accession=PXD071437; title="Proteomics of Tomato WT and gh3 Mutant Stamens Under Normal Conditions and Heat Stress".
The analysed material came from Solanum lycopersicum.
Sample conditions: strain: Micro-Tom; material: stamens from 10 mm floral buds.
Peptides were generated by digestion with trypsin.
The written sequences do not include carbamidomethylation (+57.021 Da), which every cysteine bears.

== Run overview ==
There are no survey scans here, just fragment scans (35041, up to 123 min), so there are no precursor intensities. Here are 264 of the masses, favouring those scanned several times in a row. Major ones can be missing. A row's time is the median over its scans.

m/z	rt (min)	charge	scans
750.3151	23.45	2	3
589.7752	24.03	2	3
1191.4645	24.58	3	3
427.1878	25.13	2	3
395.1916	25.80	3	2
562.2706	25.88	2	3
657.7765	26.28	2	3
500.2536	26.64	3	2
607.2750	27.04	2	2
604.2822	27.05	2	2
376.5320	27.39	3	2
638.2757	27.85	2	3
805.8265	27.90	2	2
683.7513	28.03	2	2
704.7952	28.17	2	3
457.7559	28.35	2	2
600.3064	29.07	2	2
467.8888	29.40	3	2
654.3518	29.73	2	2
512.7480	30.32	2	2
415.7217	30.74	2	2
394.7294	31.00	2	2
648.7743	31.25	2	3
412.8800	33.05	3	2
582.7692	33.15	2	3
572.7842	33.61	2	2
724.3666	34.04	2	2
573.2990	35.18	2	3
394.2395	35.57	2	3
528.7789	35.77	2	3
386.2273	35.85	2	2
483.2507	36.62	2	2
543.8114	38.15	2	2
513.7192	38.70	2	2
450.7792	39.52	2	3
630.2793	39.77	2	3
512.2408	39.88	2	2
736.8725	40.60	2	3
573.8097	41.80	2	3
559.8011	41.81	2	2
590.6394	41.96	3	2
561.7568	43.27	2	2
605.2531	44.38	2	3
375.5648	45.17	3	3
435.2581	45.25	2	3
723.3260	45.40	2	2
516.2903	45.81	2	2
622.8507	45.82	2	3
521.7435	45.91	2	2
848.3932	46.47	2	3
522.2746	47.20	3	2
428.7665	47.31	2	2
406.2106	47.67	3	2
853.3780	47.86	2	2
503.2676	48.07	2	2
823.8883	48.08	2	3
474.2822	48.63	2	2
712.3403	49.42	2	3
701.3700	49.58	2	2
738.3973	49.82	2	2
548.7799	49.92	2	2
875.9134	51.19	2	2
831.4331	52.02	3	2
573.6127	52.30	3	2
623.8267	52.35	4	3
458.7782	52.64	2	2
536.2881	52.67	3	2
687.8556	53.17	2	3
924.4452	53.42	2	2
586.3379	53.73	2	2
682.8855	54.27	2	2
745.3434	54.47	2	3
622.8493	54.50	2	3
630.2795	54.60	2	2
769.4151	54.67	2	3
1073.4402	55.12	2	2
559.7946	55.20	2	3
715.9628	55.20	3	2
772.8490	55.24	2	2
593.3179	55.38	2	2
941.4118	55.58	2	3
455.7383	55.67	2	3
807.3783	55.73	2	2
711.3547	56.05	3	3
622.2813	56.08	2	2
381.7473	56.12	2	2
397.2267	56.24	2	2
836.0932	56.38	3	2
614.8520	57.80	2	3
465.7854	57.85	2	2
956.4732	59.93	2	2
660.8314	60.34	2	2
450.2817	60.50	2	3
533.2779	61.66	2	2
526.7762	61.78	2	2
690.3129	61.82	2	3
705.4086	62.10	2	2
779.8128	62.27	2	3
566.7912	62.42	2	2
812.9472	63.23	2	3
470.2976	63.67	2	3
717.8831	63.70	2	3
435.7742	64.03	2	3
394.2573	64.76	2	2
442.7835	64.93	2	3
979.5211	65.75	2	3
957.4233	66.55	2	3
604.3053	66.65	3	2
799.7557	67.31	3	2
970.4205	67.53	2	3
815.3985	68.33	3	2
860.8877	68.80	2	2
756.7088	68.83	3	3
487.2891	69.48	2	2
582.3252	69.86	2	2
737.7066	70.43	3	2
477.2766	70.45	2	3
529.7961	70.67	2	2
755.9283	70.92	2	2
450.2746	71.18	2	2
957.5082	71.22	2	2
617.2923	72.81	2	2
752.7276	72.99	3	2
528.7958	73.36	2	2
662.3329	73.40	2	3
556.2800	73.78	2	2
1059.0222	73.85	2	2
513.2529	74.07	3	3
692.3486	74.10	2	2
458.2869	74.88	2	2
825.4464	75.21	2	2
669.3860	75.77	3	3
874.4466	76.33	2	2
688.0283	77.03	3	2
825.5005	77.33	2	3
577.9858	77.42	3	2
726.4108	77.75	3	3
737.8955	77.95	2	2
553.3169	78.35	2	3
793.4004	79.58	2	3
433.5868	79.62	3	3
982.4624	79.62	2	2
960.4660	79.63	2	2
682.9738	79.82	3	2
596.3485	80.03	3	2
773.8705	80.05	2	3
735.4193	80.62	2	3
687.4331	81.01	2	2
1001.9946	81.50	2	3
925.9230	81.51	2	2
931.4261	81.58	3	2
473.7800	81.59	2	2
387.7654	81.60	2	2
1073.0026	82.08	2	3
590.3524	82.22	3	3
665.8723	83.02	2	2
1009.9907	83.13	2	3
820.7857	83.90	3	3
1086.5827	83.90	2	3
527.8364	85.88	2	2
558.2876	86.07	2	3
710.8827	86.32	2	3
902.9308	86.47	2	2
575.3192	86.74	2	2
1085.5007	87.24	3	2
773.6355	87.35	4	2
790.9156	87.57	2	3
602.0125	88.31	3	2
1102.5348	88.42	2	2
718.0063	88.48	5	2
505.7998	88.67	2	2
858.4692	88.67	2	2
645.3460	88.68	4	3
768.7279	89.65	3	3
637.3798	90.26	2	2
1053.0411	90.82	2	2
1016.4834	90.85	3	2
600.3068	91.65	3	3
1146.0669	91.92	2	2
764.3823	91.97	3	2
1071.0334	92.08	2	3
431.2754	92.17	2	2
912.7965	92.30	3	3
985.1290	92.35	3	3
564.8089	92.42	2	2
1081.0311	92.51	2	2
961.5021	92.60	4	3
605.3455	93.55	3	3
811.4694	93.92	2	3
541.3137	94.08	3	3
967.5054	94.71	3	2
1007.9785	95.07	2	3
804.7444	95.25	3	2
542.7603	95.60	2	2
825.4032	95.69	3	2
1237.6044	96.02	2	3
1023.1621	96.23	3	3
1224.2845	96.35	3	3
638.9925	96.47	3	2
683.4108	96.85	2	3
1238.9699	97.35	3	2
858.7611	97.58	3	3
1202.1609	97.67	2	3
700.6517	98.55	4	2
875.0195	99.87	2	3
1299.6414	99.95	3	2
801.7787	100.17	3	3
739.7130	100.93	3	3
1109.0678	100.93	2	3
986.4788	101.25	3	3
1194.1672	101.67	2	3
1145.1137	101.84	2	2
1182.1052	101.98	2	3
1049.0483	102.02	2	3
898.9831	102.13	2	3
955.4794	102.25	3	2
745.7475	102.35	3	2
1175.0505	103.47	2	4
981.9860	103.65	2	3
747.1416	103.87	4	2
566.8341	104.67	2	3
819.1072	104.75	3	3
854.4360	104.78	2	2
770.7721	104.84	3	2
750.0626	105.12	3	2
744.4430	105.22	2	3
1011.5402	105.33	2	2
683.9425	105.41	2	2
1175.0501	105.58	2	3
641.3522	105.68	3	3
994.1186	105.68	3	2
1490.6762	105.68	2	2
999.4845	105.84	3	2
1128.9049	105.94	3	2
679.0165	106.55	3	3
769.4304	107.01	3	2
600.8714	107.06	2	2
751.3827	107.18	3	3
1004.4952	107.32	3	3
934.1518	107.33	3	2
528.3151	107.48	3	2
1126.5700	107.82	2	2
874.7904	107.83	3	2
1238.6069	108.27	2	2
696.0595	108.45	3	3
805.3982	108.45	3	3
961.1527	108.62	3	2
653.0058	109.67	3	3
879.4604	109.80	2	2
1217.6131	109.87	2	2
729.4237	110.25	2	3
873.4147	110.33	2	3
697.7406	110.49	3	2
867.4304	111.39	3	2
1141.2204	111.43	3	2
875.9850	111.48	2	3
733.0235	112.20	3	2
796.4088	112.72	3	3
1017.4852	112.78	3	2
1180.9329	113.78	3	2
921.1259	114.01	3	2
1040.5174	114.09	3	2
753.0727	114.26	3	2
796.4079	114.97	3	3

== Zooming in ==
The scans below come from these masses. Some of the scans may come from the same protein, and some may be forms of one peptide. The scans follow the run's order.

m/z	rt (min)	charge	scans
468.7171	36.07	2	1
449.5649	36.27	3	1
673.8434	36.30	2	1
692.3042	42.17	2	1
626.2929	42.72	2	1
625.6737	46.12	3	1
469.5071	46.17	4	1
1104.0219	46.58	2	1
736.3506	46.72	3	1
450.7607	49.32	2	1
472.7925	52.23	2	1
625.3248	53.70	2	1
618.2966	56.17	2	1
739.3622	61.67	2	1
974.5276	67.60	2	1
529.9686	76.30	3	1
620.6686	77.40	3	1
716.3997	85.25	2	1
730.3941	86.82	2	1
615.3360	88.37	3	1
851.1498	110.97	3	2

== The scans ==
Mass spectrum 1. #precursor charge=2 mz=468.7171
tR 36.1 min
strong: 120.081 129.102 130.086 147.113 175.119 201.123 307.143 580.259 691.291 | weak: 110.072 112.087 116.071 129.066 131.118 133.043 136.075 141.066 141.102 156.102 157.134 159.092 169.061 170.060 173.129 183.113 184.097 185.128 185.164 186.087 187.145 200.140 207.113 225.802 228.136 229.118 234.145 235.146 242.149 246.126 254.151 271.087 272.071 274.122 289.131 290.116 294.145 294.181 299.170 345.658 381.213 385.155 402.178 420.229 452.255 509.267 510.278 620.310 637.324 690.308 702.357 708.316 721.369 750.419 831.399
Peak annotations:
129.102 → y1-18
130.086 → y1-17
133.043 → immonium C(cam)
147.113 → y1
201.123 → a2
229.118 → b2
242.149 → int(LQ)
246.126 → int(CL-28)
274.122 → int(CL)
289.131 → y2-18
290.116 → y2-17
307.143 → y2
402.178 → int(LQC)
420.229 → y3
580.259 → y4
691.291 → y5-17
708.316 → y5
Best hit: DLQCLCK (good, 85%); else DLQCICK (speculative, 5%)
Mass alone cannot separate the I and L versions.
From: Bifunctional inhibitor/plant lipid transfer protein/seed storage helical domain-containing protein (LOC101268708, A0A3Q7IPA8)

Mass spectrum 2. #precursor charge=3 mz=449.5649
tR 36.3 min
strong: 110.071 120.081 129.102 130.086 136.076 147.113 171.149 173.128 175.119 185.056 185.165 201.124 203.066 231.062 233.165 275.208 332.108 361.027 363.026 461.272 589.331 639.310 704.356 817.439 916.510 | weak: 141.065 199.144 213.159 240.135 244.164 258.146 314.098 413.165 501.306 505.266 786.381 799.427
Peak annotations:
129.102 → y1-18
130.086 → y1-17
147.113 → y1
171.149 → int(VV-28)
173.128 → int(TV-28)
185.165 → int(VL-28)
199.144 → int(VV)
201.124 → int(TV)
203.066 → a2
213.159 → int(VL)
231.062 → b2
258.146 → y5-17^2+
275.208 → y2
314.098 → b3-18
332.108 → b3
413.165 → b4-18
461.272 → y4
589.331 → y6
704.356 → y7
799.427 → y8-18
817.439 → y8
916.510 → y9
Best hit: DDTVVLDGAGEKK (firm, 99%)
From: Chaperonin CPN60-2, mitochondrial (LOC101263320, A0A3Q7HGC8)

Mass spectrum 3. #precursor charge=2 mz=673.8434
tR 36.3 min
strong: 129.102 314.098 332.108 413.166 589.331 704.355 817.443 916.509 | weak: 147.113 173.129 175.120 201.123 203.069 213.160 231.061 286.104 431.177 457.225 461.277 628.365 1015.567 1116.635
Same neutral mass as scan 2, in a different charge state and at about the same time. Recurring here: scan 2's b2, b3, y1, y4, y6, y7, y8 and y9.
Peak annotations:
129.102 → y1-18
147.113 → y1
173.129 → int(TV-28)
201.123 → int(TV)
203.069 → a2
213.160 → int(VL)
231.061 → b2
314.098 → b3-18
332.108 → b3
413.166 → b4-18
431.177 → b4
461.277 → y4
589.331 → y6
704.355 → y7
817.443 → y8
916.509 → y9
1015.567 → y10
1116.635 → y11
Best hit: DDTVVLDGAGEKK (firm, 99%)
From: Chaperonin CPN60-2, mitochondrial (LOC101263320, A0A3Q7HGC8)

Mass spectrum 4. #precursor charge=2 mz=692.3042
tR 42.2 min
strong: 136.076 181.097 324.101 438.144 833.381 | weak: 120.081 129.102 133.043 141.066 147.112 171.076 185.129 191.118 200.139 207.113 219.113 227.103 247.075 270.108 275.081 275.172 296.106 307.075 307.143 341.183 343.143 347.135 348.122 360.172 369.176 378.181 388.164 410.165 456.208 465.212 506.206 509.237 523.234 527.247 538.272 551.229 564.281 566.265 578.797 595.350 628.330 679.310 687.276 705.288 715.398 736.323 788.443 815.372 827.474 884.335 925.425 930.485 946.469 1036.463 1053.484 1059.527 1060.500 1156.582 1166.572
Peak annotations:
129.102 → y1-18
133.043 → immonium C(cam)
136.076 → immonium Y
147.112 → y1
270.108 → int(PGD)
275.081 → int(CN)
296.106 → a2
307.143 → y2
324.101 → b2
360.172 → y3-18
369.176 → int(PGDV)
378.181 → y3
388.164 → int(CNI)
438.144 → b3
456.208 → int(PGDVS)
465.212 → y4
523.234 → a4
527.247 → int(PGDVSA)
551.229 → b4
564.281 → y5
679.310 → y6
736.323 → y7
815.372 → y8-18
833.381 → y8
946.469 → y9
1060.500 → y10
Best hit: YCNIPGDVSACK (firm, 99%)
From: Bifunctional inhibitor/plant lipid transfer protein/seed storage helical domain-containing protein (LOC101268708, A0A3Q7IPA8)

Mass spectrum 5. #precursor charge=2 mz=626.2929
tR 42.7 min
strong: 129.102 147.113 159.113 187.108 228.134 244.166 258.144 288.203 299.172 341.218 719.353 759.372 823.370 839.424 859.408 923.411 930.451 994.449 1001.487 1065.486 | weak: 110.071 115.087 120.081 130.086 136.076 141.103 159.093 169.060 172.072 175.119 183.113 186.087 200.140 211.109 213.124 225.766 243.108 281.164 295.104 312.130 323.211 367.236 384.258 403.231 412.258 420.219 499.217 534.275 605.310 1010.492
Peak annotations:
159.113 → a2
175.119 → y1
187.108 → b2
258.144 → b3
288.203 → y2
299.172 → int(VAAG)
403.231 → y3
534.275 → y4
605.310 → y5
719.353 → y6
859.408 → y8-64
923.411 → y8
930.451 → y9-64
994.449 → y9
1001.487 → y10-64
1065.486 → y10
Best hit: SVAAGM[+15.9949]NAMDLR (firm, 99%)
From: Chaperonin CPN60-2, mitochondrial (LOC101263320, A0A3Q7HGC8)

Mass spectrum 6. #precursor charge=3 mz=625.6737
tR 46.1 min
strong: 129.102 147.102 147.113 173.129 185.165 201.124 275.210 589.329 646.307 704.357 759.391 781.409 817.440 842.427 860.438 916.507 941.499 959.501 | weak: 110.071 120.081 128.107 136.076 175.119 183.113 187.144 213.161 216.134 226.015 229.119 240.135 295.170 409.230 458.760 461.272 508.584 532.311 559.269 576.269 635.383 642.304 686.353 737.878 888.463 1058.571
Against scan 2, the neutral mass is about 528.33 Da heavier. Shared peaks include that scan's y1, y2, y4, y6, y7, y8 and y9. Shifted by that mass: scan 2's b2 to 759.391 (b7 here), b3 to 860.438 (b8 here).
Peak annotations:
129.102 → y1-18
147.113 → y1
173.129 → a2
183.113 → b2-18
185.165 → int(VL-28)
201.124 → b2
213.161 → int(VL)
216.134 → int(SK)
229.119 → int(LD)
275.210 → y2
295.170 → y6^2+
409.230 → y8^2+
458.760 → y9^2+
461.272 → y4
532.311 → y5
589.329 → y6
686.353 → y7-18
704.357 → y7
759.391 → b7
781.409 → y15^2+
817.440 → y8
842.427 → b8-18
860.438 → b8
888.463 → y17^2+
916.507 → y9
941.499 → b9-18
959.501 → b9
1058.571 → b10
Best hit: VTISKDDTVVLDGAGEKK (firm, 99%)
From: Chaperonin CPN60-2, mitochondrial (LOC101263320, A0A3Q7HGC8)

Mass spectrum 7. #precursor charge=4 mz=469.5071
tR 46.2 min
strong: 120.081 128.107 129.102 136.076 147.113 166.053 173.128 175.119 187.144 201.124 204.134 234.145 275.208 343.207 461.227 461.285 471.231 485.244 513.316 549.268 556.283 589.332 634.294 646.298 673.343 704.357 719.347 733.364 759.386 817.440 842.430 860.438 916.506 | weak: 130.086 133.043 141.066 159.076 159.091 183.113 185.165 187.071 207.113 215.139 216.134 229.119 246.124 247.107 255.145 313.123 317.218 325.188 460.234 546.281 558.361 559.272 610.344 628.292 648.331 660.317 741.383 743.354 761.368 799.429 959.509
The same neutral mass as scan 6, at another charge and at about the same time. Recurring here: scan 6's b8, b9, y1, y2, y6, y7, y8 and y9.
Peak annotations:
129.102 → y1-18
130.086 → y1-17
147.113 → y1
173.128 → a2
183.113 → b2-18
201.124 → b2
275.208 → y2
589.332 → y6
704.357 → y7
741.383 → b7-18
759.386 → b7
799.429 → y8-18
817.440 → y8
842.430 → b8-18
860.438 → b8
916.506 → y9
959.509 → b9
Best hit: VTISKDDTVVLDGAGEKK (firm, 99%)
From: Chaperonin CPN60-2, mitochondrial (LOC101263320, A0A3Q7HGC8)

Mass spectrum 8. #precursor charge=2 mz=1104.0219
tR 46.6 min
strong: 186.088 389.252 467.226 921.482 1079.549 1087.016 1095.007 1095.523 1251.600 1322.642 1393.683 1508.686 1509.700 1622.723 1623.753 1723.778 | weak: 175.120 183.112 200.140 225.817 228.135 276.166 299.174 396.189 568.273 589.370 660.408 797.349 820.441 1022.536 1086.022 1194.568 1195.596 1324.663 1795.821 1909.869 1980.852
Peak annotations:
175.120 → y1
186.088 → int(AN)
200.140 → a2
228.135 → b2
276.166 → y2
299.174 → b3
389.252 → y3
396.189 → b4-17
467.226 → b5-17
568.273 → b6-17
589.370 → y5
660.408 → y6
797.349 → b8-17
820.441 → y7
921.482 → y8
1022.536 → y9
1079.549 → y10
1095.007 → p-18^2+
1095.523 → p-17^2+
1194.568 → y11
1251.600 → y12
1322.642 → y13
1393.683 → y14
1508.686 → y15
1509.700 → y15 13C
1622.723 → y16
1723.778 → y17
Best hit: QVANATNDAAGDGTTCATVLTR (firm, 99%)
From: Chaperonin CPN60-2, mitochondrial (LOC101263320, A0A3Q7HGC8)

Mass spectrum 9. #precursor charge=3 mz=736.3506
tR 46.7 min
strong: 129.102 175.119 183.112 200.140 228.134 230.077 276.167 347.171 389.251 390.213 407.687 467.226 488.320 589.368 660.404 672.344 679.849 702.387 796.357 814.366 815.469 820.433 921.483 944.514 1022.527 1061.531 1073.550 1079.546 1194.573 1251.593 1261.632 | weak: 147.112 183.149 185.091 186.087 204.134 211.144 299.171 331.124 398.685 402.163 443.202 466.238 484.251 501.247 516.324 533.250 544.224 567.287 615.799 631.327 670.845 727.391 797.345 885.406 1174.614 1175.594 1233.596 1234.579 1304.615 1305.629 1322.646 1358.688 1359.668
The same neutral mass as scan 8, in a different charge state and at about the same time. Shared peaks include that scan's y6, y7, y8, y9, y10, y11, y12 and y13.
Peak annotations:
175.119 → y1
186.087 → int(AN)
200.140 → a2
228.134 → b2
230.077 → int(ND)
276.167 → y2
299.171 → b3
331.124 → int(TND)
389.251 → y3
402.163 → int(ATND)
466.238 → b5-18
467.226 → b5-17
484.251 → b5
488.320 → y4
567.287 → b6-18
589.368 → y5
660.404 → y6
796.357 → b8-18
797.345 → b8-17
814.366 → b8
820.433 → y7
885.406 → b9
921.483 → y8
1022.527 → y9
1061.531 → y10-18
1079.546 → y10
1194.573 → y11
1233.596 → y12-18
1234.579 → y12-17
1251.593 → y12
1304.615 → y13-18
1305.629 → y13-18 13C
1322.646 → y13
Best hit: QVANATNDAAGDGTTCATVLTR (firm, 99%)
From: Chaperonin CPN60-2, mitochondrial (LOC101263320, A0A3Q7HGC8)
Probably mixed in: IPSTEEIADRVNK, 2+, precursor 736.39. Ions: y1 147.112, b2 211.144, y4 516.324, y6 702.387, y7 815.469, y8 944.514, y11 1261.632, y12 1358.688

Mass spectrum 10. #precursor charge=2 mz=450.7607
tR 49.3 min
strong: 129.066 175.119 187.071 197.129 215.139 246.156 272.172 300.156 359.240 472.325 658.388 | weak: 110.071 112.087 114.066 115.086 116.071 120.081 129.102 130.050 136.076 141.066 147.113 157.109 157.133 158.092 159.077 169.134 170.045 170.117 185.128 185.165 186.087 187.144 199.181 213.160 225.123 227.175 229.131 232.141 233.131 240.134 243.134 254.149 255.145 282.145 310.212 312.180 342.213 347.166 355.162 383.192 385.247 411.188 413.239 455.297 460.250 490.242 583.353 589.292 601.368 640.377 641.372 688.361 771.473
Peak annotations:
112.087 → immonium R-17
157.109 → y1-18
157.133 → int(IA-28)
158.092 → y1-17
159.077 → int(GE-28)
175.119 → y1
185.128 → int(IA)
187.071 → int(GE)
199.181 → int(II-28)
215.139 → a2
225.123 → b2-18
227.175 → int(II)
229.131 → y2-17
243.134 → b2
246.156 → y2
282.145 → b3-18
300.156 → b3
342.213 → y3-17
359.240 → y3
411.188 → b4-18
413.239 → int(IGEI)
455.297 → y4-17
472.325 → y4
583.353 → y5-18
601.368 → y5
640.377 → y6-18
658.388 → y6
771.473 → y7
Best hit: EIGEIIAR (firm, 99%)
From: Chaperonin CPN60-2, mitochondrial (LOC101263320, A0A3Q7HGC8)

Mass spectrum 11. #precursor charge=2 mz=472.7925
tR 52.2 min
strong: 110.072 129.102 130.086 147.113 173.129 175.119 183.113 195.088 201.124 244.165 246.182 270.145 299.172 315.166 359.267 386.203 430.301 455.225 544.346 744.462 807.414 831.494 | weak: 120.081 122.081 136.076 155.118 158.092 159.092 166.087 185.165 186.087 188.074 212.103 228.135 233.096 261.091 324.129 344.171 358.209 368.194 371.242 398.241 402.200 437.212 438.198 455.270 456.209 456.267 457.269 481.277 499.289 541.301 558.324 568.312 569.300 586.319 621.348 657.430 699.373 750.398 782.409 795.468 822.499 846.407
Peak annotations:
129.102 → y1-18
130.086 → y1-17
147.113 → y1
158.092 → int(NA-28)
173.129 → a2
183.113 → b2-18
186.087 → int(NA)
201.124 → b2
228.135 → int(IN)
246.182 → y2
270.145 → b3-18
299.172 → int(INA)
315.166 → int(SIN)
359.267 → y3
386.203 → int(SINA)
398.241 → int(NAIV)
402.200 → int(SSIN)
430.301 → y4
544.346 → y5
558.324 → a6
568.312 → b6-18
586.319 → b6
657.430 → y6
744.462 → y7
831.494 → y8
Best hit: ISSINAIVK (firm, 99%)
From: Chaperonin CPN60-2, mitochondrial (LOC101263320, A0A3Q7HGC8)

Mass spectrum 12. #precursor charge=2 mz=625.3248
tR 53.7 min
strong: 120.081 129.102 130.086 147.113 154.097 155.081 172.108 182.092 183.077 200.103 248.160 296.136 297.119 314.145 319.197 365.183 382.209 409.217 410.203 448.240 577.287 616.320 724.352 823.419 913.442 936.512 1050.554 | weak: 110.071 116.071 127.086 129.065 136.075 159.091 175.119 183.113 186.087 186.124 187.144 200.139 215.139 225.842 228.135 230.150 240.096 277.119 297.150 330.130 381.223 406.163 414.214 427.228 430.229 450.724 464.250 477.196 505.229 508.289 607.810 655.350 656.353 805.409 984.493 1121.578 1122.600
Peak annotations:
120.081 → immonium F
129.102 → y1-18
130.086 → y1-17
147.113 → y1
172.108 → a2
182.092 → b2-18
183.077 → b2-17
186.087 → int(AN)
200.103 → b2
200.139 → int(NI-28)
228.135 → int(NI)
230.150 → y2-18
248.160 → y2
277.119 → int(FE)
296.136 → b3-18
297.119 → b3-17
314.145 → b3
319.197 → y3
330.130 → int(EEA)
406.163 → int(FEE)
409.217 → b4-18
410.203 → b4-17
427.228 → b4
430.229 → y4-18
448.240 → y4
477.196 → int(FEEA)
505.229 → int(VFEE)
508.289 → b5-18
577.287 → y5
616.320 → p-18^2+
655.350 → b6-18
724.352 → y6
805.409 → y7-18
823.419 → y7
913.442 → b8-18
936.512 → y8
1050.554 → y9
1121.578 → y10
Best hit: QANIVFEEATK (firm, 99%)
From: Uncharacterized protein (K4BVD3)

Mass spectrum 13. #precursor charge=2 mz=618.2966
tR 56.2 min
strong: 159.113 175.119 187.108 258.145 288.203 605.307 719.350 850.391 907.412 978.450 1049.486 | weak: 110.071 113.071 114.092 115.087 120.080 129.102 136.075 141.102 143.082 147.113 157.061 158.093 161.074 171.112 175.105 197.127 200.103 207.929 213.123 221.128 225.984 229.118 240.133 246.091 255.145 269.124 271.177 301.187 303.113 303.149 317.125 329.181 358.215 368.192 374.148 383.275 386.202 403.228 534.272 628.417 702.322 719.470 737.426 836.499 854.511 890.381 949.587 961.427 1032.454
Compared with scan 5, the neutral mass is about 15.99 Da lighter. Shared peaks include scan 5's b2, b3, y1, y2, y3, y4, y5 and y6. Shifted by that mass: scan 5's y8 to 907.412, y9 to 978.450, y10 to 1049.486.
Peak annotations:
115.087 → int(AA-28)
143.082 → int(AA)
158.093 → y1-17
159.113 → a2
171.112 → int(VA)
175.119 → y1
187.108 → b2
200.103 → int(AAG)
229.118 → int(DL)
240.133 → b3-18
246.091 → int(MN)
258.145 → b3
271.177 → y2-17
288.203 → y2
301.187 → a4
303.113 → int(GMN)
317.125 → int(MNA)
329.181 → b4
368.192 → b5-18
374.148 → int(AGMN)
386.202 → b5
403.228 → y3
534.272 → y4
605.307 → y5
702.322 → b8
719.350 → y6
850.391 → y7
890.381 → y8-17
907.412 → y8
961.427 → y9-17
978.450 → y9
1032.454 → y10-17
1049.486 → y10
Best hit: SVAAGMNAMDLR (firm, 99%)
From: Chaperonin CPN60-2, mitochondrial (LOC101263320, A0A3Q7HGC8)

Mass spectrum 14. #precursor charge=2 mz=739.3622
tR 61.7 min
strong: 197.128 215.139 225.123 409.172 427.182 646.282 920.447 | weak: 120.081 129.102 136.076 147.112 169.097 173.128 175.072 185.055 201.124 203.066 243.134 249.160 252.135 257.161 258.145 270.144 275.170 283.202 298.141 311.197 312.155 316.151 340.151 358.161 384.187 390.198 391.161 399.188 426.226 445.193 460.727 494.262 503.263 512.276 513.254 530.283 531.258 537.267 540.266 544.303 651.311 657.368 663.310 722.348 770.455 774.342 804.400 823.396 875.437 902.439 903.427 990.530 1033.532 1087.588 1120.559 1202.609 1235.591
Peak annotations:
120.081 → immonium F
129.102 → y1-18
147.112 → y1
173.128 → int(SL-28)
175.072 → int(DS-28)
185.055 → int(DS-18)
201.124 → int(SL)
203.066 → int(DS)
215.139 → a2
225.123 → b2-18
243.134 → b2
252.135 → int(PTA-18)
257.161 → y2-18
258.145 → y2-17
270.144 → int(PTA)
275.170 → y2
298.141 → int(LDS-18)
316.151 → int(LDS)
340.151 → b3-18
358.161 → b3
384.187 → int(PTAN)
390.198 → y3
391.161 → int(FDQ)
427.182 → b4-18
445.193 → b4
460.727 → y8^2+
531.258 → int(PTANF)
537.267 → y4
540.266 → b5-18
646.282 → int(PTANFD)
651.311 → y5
722.348 → y6
823.396 → y7
902.439 → y8-18
903.427 → y8-17
920.447 → y8
1033.532 → y9
1120.559 → y10
1235.591 → y11
Best hit: ELDSLPTANFDQK (firm, 99%)
From: Chaperonin CPN60-2, mitochondrial (LOC101263320, A0A3Q7HGC8)
Probably mixed in: LYDPGYLNTAPVR, 2+, precursor 739.88. Ions: y6 657.368, y7 770.455, y10 1087.588, y11 1202.609

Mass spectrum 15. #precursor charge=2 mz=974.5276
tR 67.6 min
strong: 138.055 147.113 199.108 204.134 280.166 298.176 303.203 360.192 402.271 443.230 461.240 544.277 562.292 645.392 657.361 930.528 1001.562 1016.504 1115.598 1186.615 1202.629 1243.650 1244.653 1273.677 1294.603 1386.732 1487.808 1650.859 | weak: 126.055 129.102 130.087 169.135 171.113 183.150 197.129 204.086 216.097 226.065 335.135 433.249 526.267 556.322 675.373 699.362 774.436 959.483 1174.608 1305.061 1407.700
Peak annotations:
129.102 → y1-18
130.087 → y1-17
147.113 → y1
169.135 → int(PV-28)
171.113 → a2
197.129 → int(PV)
199.108 → b2
204.134 → y2
280.166 → b3-18
298.176 → b3
303.203 → y3
360.192 → int(PVY)
402.271 → y4
443.230 → b4-18
461.240 → b4
544.277 → b5-18
562.292 → b5
645.392 → y7
657.361 → b6-18
675.373 → b6
774.436 → y8
930.528 → y10
1001.562 → y11
1115.598 → y12
1174.608 → b12
1202.629 → y13
1273.677 → y14
1487.808 → y16
1650.859 → y17
Best hit: TPVYTIASNAGVEGSVVVGK (firm, 99%)
From: Chaperonin CPN60-2, mitochondrial (LOC101263320, A0A3Q7HGC8)

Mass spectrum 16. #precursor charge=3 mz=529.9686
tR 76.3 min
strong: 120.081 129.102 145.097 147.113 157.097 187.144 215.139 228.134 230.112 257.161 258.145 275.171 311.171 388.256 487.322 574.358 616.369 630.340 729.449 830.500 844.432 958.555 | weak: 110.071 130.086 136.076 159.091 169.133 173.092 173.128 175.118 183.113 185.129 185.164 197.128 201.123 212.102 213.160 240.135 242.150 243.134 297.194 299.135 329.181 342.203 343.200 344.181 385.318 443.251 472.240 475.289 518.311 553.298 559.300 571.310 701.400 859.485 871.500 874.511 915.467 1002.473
Peak annotations:
129.102 → y1-18
130.086 → y1-17
147.113 → y1
475.289 → y4
559.300 → b5
574.358 → y5
630.340 → b6
844.432 → b8
859.485 → y8
915.467 → b9
958.555 → y9
Best hit: RGITMAVDAVVTNLK (firm, 99%)
From: Chaperonin CPN60-2, mitochondrial (LOC101263320, A0A3Q7HGC8)

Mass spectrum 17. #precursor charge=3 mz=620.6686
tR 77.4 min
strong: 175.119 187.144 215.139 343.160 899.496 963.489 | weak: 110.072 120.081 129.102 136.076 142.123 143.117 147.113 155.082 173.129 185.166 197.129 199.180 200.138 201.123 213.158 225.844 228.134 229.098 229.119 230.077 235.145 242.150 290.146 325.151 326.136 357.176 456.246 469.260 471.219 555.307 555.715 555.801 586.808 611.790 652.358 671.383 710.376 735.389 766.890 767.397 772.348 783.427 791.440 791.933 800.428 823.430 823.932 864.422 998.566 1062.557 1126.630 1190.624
Peak annotations:
175.119 → y1
187.144 → a2
197.129 → b2-18
200.138 → int(LN-28)
201.123 → int(DL-28)
215.139 → b2
228.134 → int(LN)
229.119 → int(DL)
230.077 → int(ND)
242.150 → int(LQ)
290.146 → y2
343.160 → int(LND)
357.176 → int(DLQ)
456.246 → int(LLND)
471.219 → int(NDLQ)
586.808 → y10-18^2+
652.358 → y11^2+
671.383 → y6-64
735.389 → y6
766.890 → y13^2+
800.428 → y7-64
823.430 → y14^2+
864.422 → y7
899.496 → y8-64
963.489 → y8
998.566 → y9-64
1062.557 → y9
1190.624 → y10
Best hit: TLLNDLQVVEGM[+15.9949]KLDR (firm, 99%)
From: Chaperonin CPN60-2, mitochondrial (LOC101263320, A0A3Q7HGC8)

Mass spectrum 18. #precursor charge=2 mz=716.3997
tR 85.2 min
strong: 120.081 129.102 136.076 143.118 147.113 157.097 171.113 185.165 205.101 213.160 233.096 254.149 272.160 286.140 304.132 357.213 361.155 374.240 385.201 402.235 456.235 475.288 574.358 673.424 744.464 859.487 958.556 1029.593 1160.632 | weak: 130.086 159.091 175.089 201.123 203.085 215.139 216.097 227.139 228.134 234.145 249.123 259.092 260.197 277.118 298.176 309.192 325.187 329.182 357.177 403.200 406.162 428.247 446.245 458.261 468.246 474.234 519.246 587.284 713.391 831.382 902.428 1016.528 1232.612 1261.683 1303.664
Against scan 16, this peptide measures about 156.10 Da lighter. Recurring here: scan 16's y1, y4, y5, y8 and y9. Shifted by that mass: scan 16's b5 to 403.200 (b4 here), b6 to 474.234 (b5 here).
Peak annotations:
129.102 → y1-18
130.086 → y1-17
143.118 → a2
147.113 → y1
171.113 → b2
175.089 → int(MA-28)
201.123 → int(VT)
203.085 → int(MA)
205.101 → int(TM-28)
215.139 → int(IT)
216.097 → int(TN)
228.134 → int(NL)
233.096 → int(TM)
254.149 → b3-18
260.197 → y2
272.160 → b3
286.140 → int(AVD)
304.132 → int(TMA)
329.182 → int(TNL)
357.177 → int(AVDA)
357.213 → y3-17
374.240 → y3
403.200 → b4
428.247 → int(VTNL)
446.245 → a5
458.261 → y4-17
474.234 → b5
475.288 → y4
574.358 → y5
673.424 → y6
744.464 → y7
859.487 → y8
958.556 → y9
1029.593 → y10
1160.632 → y11
1261.683 → y12
Best hit: GITMAVDAVVTNLK (firm, 99%)
From: Chaperonin CPN60-2, mitochondrial (LOC101263320, A0A3Q7HGC8)

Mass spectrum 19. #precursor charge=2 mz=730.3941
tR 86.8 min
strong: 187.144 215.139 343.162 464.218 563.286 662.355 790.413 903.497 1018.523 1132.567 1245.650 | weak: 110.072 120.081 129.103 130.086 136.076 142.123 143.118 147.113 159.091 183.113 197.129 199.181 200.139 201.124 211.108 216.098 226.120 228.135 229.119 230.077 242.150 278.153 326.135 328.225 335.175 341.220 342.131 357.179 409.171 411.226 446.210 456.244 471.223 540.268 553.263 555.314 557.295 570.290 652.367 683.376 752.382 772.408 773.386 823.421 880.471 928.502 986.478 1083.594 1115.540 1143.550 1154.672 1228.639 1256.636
Compared with scan 17, this peptide measures about 400.21 Da lighter. The peaks in common include that scan's b2. Moved by the same mass: scan 17's y6 to 335.175 (y3 here), y7 to 464.218 (y4 here), y8 to 563.286 (y5 here), y9 to 662.355 (y6 here), y10 to 790.413 (y7 here).
Peak annotations:
129.103 → y1-18
130.086 → y1-17
147.113 → y1
187.144 → a2
197.129 → b2-18
200.139 → int(LN-28)
201.124 → int(DL-28)
215.139 → b2
228.135 → int(LN)
229.119 → int(DL)
230.077 → int(ND)
242.150 → int(LQ)
278.153 → y2
328.225 → b3
335.175 → y3
341.220 → int(LLN)
343.162 → int(LND)
357.179 → int(DLQ)
446.210 → y4-18
456.244 → int(LLND)
464.218 → y4
471.223 → int(NDLQ)
540.268 → b5-17
557.295 → b5
563.286 → y5
652.367 → b6-18
662.355 → y6
772.408 → y7-18
773.386 → y7-17
790.413 → y7
880.471 → b8-17
903.497 → y8
1018.523 → y9
1115.540 → y10-17
1132.567 → y10
1245.650 → y11
Best hit: TLLNDLQVVEGMK (firm, 99%)
From: Chaperonin CPN60-2, mitochondrial (LOC101263320, A0A3Q7HGC8)

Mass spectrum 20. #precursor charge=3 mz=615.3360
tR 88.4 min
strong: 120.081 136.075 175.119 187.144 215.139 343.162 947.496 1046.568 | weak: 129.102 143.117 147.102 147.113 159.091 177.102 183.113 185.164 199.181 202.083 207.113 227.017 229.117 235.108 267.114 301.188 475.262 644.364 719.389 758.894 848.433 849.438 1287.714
Compared with scan 17, this peptide measures about 16.00 Da lighter. Recurring here: scan 17's b2 and y1. Shifted by that mass, divided by the ion's charge: scan 17's y6 to 719.389, y7 to 848.433, y8 to 947.496, y9 to 1046.568, y11^2+ to 644.364.
Peak annotations:
175.119 → y1
187.144 → a2
215.139 → b2
229.117 → int(DL)
343.162 → int(LND)
644.364 → y11^2+
719.389 → y6
758.894 → y13^2+
848.433 → y7
849.438 → y7 13C
947.496 → y8
1046.568 → y9
1287.714 → y11
Best hit: TLLNDLQVVEGMKLDR (firm, 99%)
From: Chaperonin CPN60-2, mitochondrial (LOC101263320, A0A3Q7HGC8)

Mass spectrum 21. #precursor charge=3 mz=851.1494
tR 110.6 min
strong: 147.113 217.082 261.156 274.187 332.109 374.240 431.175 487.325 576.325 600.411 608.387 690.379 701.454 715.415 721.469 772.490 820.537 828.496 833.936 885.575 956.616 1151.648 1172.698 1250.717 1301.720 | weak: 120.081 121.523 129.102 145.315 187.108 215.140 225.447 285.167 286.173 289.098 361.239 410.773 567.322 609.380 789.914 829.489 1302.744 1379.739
Peak annotations:
129.102 → y1-18
147.113 → y1
187.108 → int(VS)
215.140 → int(TL)
217.082 → int(SE)
261.156 → y2
285.167 → b2
286.173 → int(LAT)
332.109 → int(SED)
361.239 → b6^2+
374.240 → y3
410.773 → b7^2+
431.175 → int(VSED)
487.325 → y4
567.322 → b10-18^2+
576.325 → b10^2+
600.411 → y5
608.387 → b5
690.379 → b12^2+
701.454 → y6
721.469 → b6
772.490 → y7
820.537 → b7
833.936 → b15^2+
885.575 → y8
956.616 → y9
1151.648 → b10
1172.698 → y11
1250.717 → b11
1301.720 → y12
1379.739 → b12
Best hit: QRPLLIVSEDVESEALATLILNK (firm, 99%)
From: Chaperonin CPN60-2, mitochondrial (LOC101263320, A0A3Q7HGC8)

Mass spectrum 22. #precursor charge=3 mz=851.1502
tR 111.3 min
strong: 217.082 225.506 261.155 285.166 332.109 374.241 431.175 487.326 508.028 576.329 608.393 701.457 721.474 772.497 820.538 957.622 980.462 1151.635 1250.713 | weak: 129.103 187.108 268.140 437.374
The same precursor as scan 21. The peaks in common include that scan's b10, b10^2+, b11, y2, y3, y4, y6 and y7.
Peak annotations:
129.103 → y1-18
187.108 → int(VS)
217.082 → int(SE)
261.155 → y2
268.140 → b2-17
285.166 → b2
332.109 → int(SED)
374.241 → y3
487.326 → y4
576.329 → b10^2+
608.393 → b5
701.457 → y6
721.474 → b6
772.497 → y7
820.538 → b7
1151.635 → b10
1250.713 → b11
Best hit: QRPLLIVSEDVESEALATLILNK (firm, 99%)
From: Chaperonin CPN60-2, mitochondrial (LOC101263320, A0A3Q7HGC8)

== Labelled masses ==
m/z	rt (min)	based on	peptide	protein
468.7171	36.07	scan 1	DLQCLCK	Bifunctional inhibitor/plant lipid transfer protein/seed storage helical domain-containing protein (A0A3Q7IPA8)
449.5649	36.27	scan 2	DDTVVLDGAGEKK	Chaperonin CPN60-2, mitochondrial (A0A3Q7HGC8)
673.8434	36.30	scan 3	DDTVVLDGAGEKK	Chaperonin CPN60-2, mitochondrial (A0A3Q7HGC8)
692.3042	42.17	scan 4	YCNIPGDVSACK	Bifunctional inhibitor/plant lipid transfer protein/seed storage helical domain-containing protein (A0A3Q7IPA8)
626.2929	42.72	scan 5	SVAAGM[+15.9949]NAMDLR	Chaperonin CPN60-2, mitochondrial (A0A3Q7HGC8)
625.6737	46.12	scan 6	VTISKDDTVVLDGAGEKK	Chaperonin CPN60-2, mitochondrial (A0A3Q7HGC8)
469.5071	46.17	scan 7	VTISKDDTVVLDGAGEKK	Chaperonin CPN60-2, mitochondrial (A0A3Q7HGC8)
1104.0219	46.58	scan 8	QVANATNDAAGDGTTCATVLTR	Chaperonin CPN60-2, mitochondrial (A0A3Q7HGC8)
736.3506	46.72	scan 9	QVANATNDAAGDGTTCATVLTR	Chaperonin CPN60-2, mitochondrial (A0A3Q7HGC8)
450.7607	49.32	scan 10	EIGEIIAR	Chaperonin CPN60-2, mitochondrial (A0A3Q7HGC8)
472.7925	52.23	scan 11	ISSINAIVK	Chaperonin CPN60-2, mitochondrial (A0A3Q7HGC8)
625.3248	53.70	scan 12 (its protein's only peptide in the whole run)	QANIVFEEATK	Uncharacterized protein (K4BVD3) (rests on one peptide)
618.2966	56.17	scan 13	SVAAGMNAMDLR	Chaperonin CPN60-2, mitochondrial (A0A3Q7HGC8)
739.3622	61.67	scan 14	ELDSLPTANFDQK	Chaperonin CPN60-2, mitochondrial (A0A3Q7HGC8)
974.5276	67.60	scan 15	TPVYTIASNAGVEGSVVVGK	Chaperonin CPN60-2, mitochondrial (A0A3Q7HGC8)
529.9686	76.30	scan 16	RGITMAVDAVVTNLK	Chaperonin CPN60-2, mitochondrial (A0A3Q7HGC8)
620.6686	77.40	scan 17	TLLNDLQVVEGM[+15.9949]KLDR	Chaperonin CPN60-2, mitochondrial (A0A3Q7HGC8)
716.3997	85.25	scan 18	GITMAVDAVVTNLK	Chaperonin CPN60-2, mitochondrial (A0A3Q7HGC8)
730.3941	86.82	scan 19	TLLNDLQVVEGMK	Chaperonin CPN60-2, mitochondrial (A0A3Q7HGC8)
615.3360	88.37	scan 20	TLLNDLQVVEGMKLDR	Chaperonin CPN60-2, mitochondrial (A0A3Q7HGC8)
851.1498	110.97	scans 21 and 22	QRPLLIVSEDVESEALATLILNK	Chaperonin CPN60-2, mitochondrial (A0A3Q7HGC8)

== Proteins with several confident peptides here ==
- Scans 1 and 4: 2 peptides of Bifunctional inhibitor/plant lipid transfer protein/seed storage helical domain-containing protein (LOC101268708, A0A3Q7IPA8). These scans cover residues 62-68 and 92-103 of its 151 residues.
- Scans 2, 3, 5, 6, 7, 8, 9, 10, 11, 13, 14, 15, 16, 17, 18, 19, 20, 21 and 22: 13 peptides of Chaperonin CPN60-2, mitochondrial (LOC101263320, A0A3Q7HGC8). These scans cover residues 107-128, 137-163, 188-195, 213-228, 258-266, 275-297, 354-371, 456-468 and 480-499 of its 573 residues.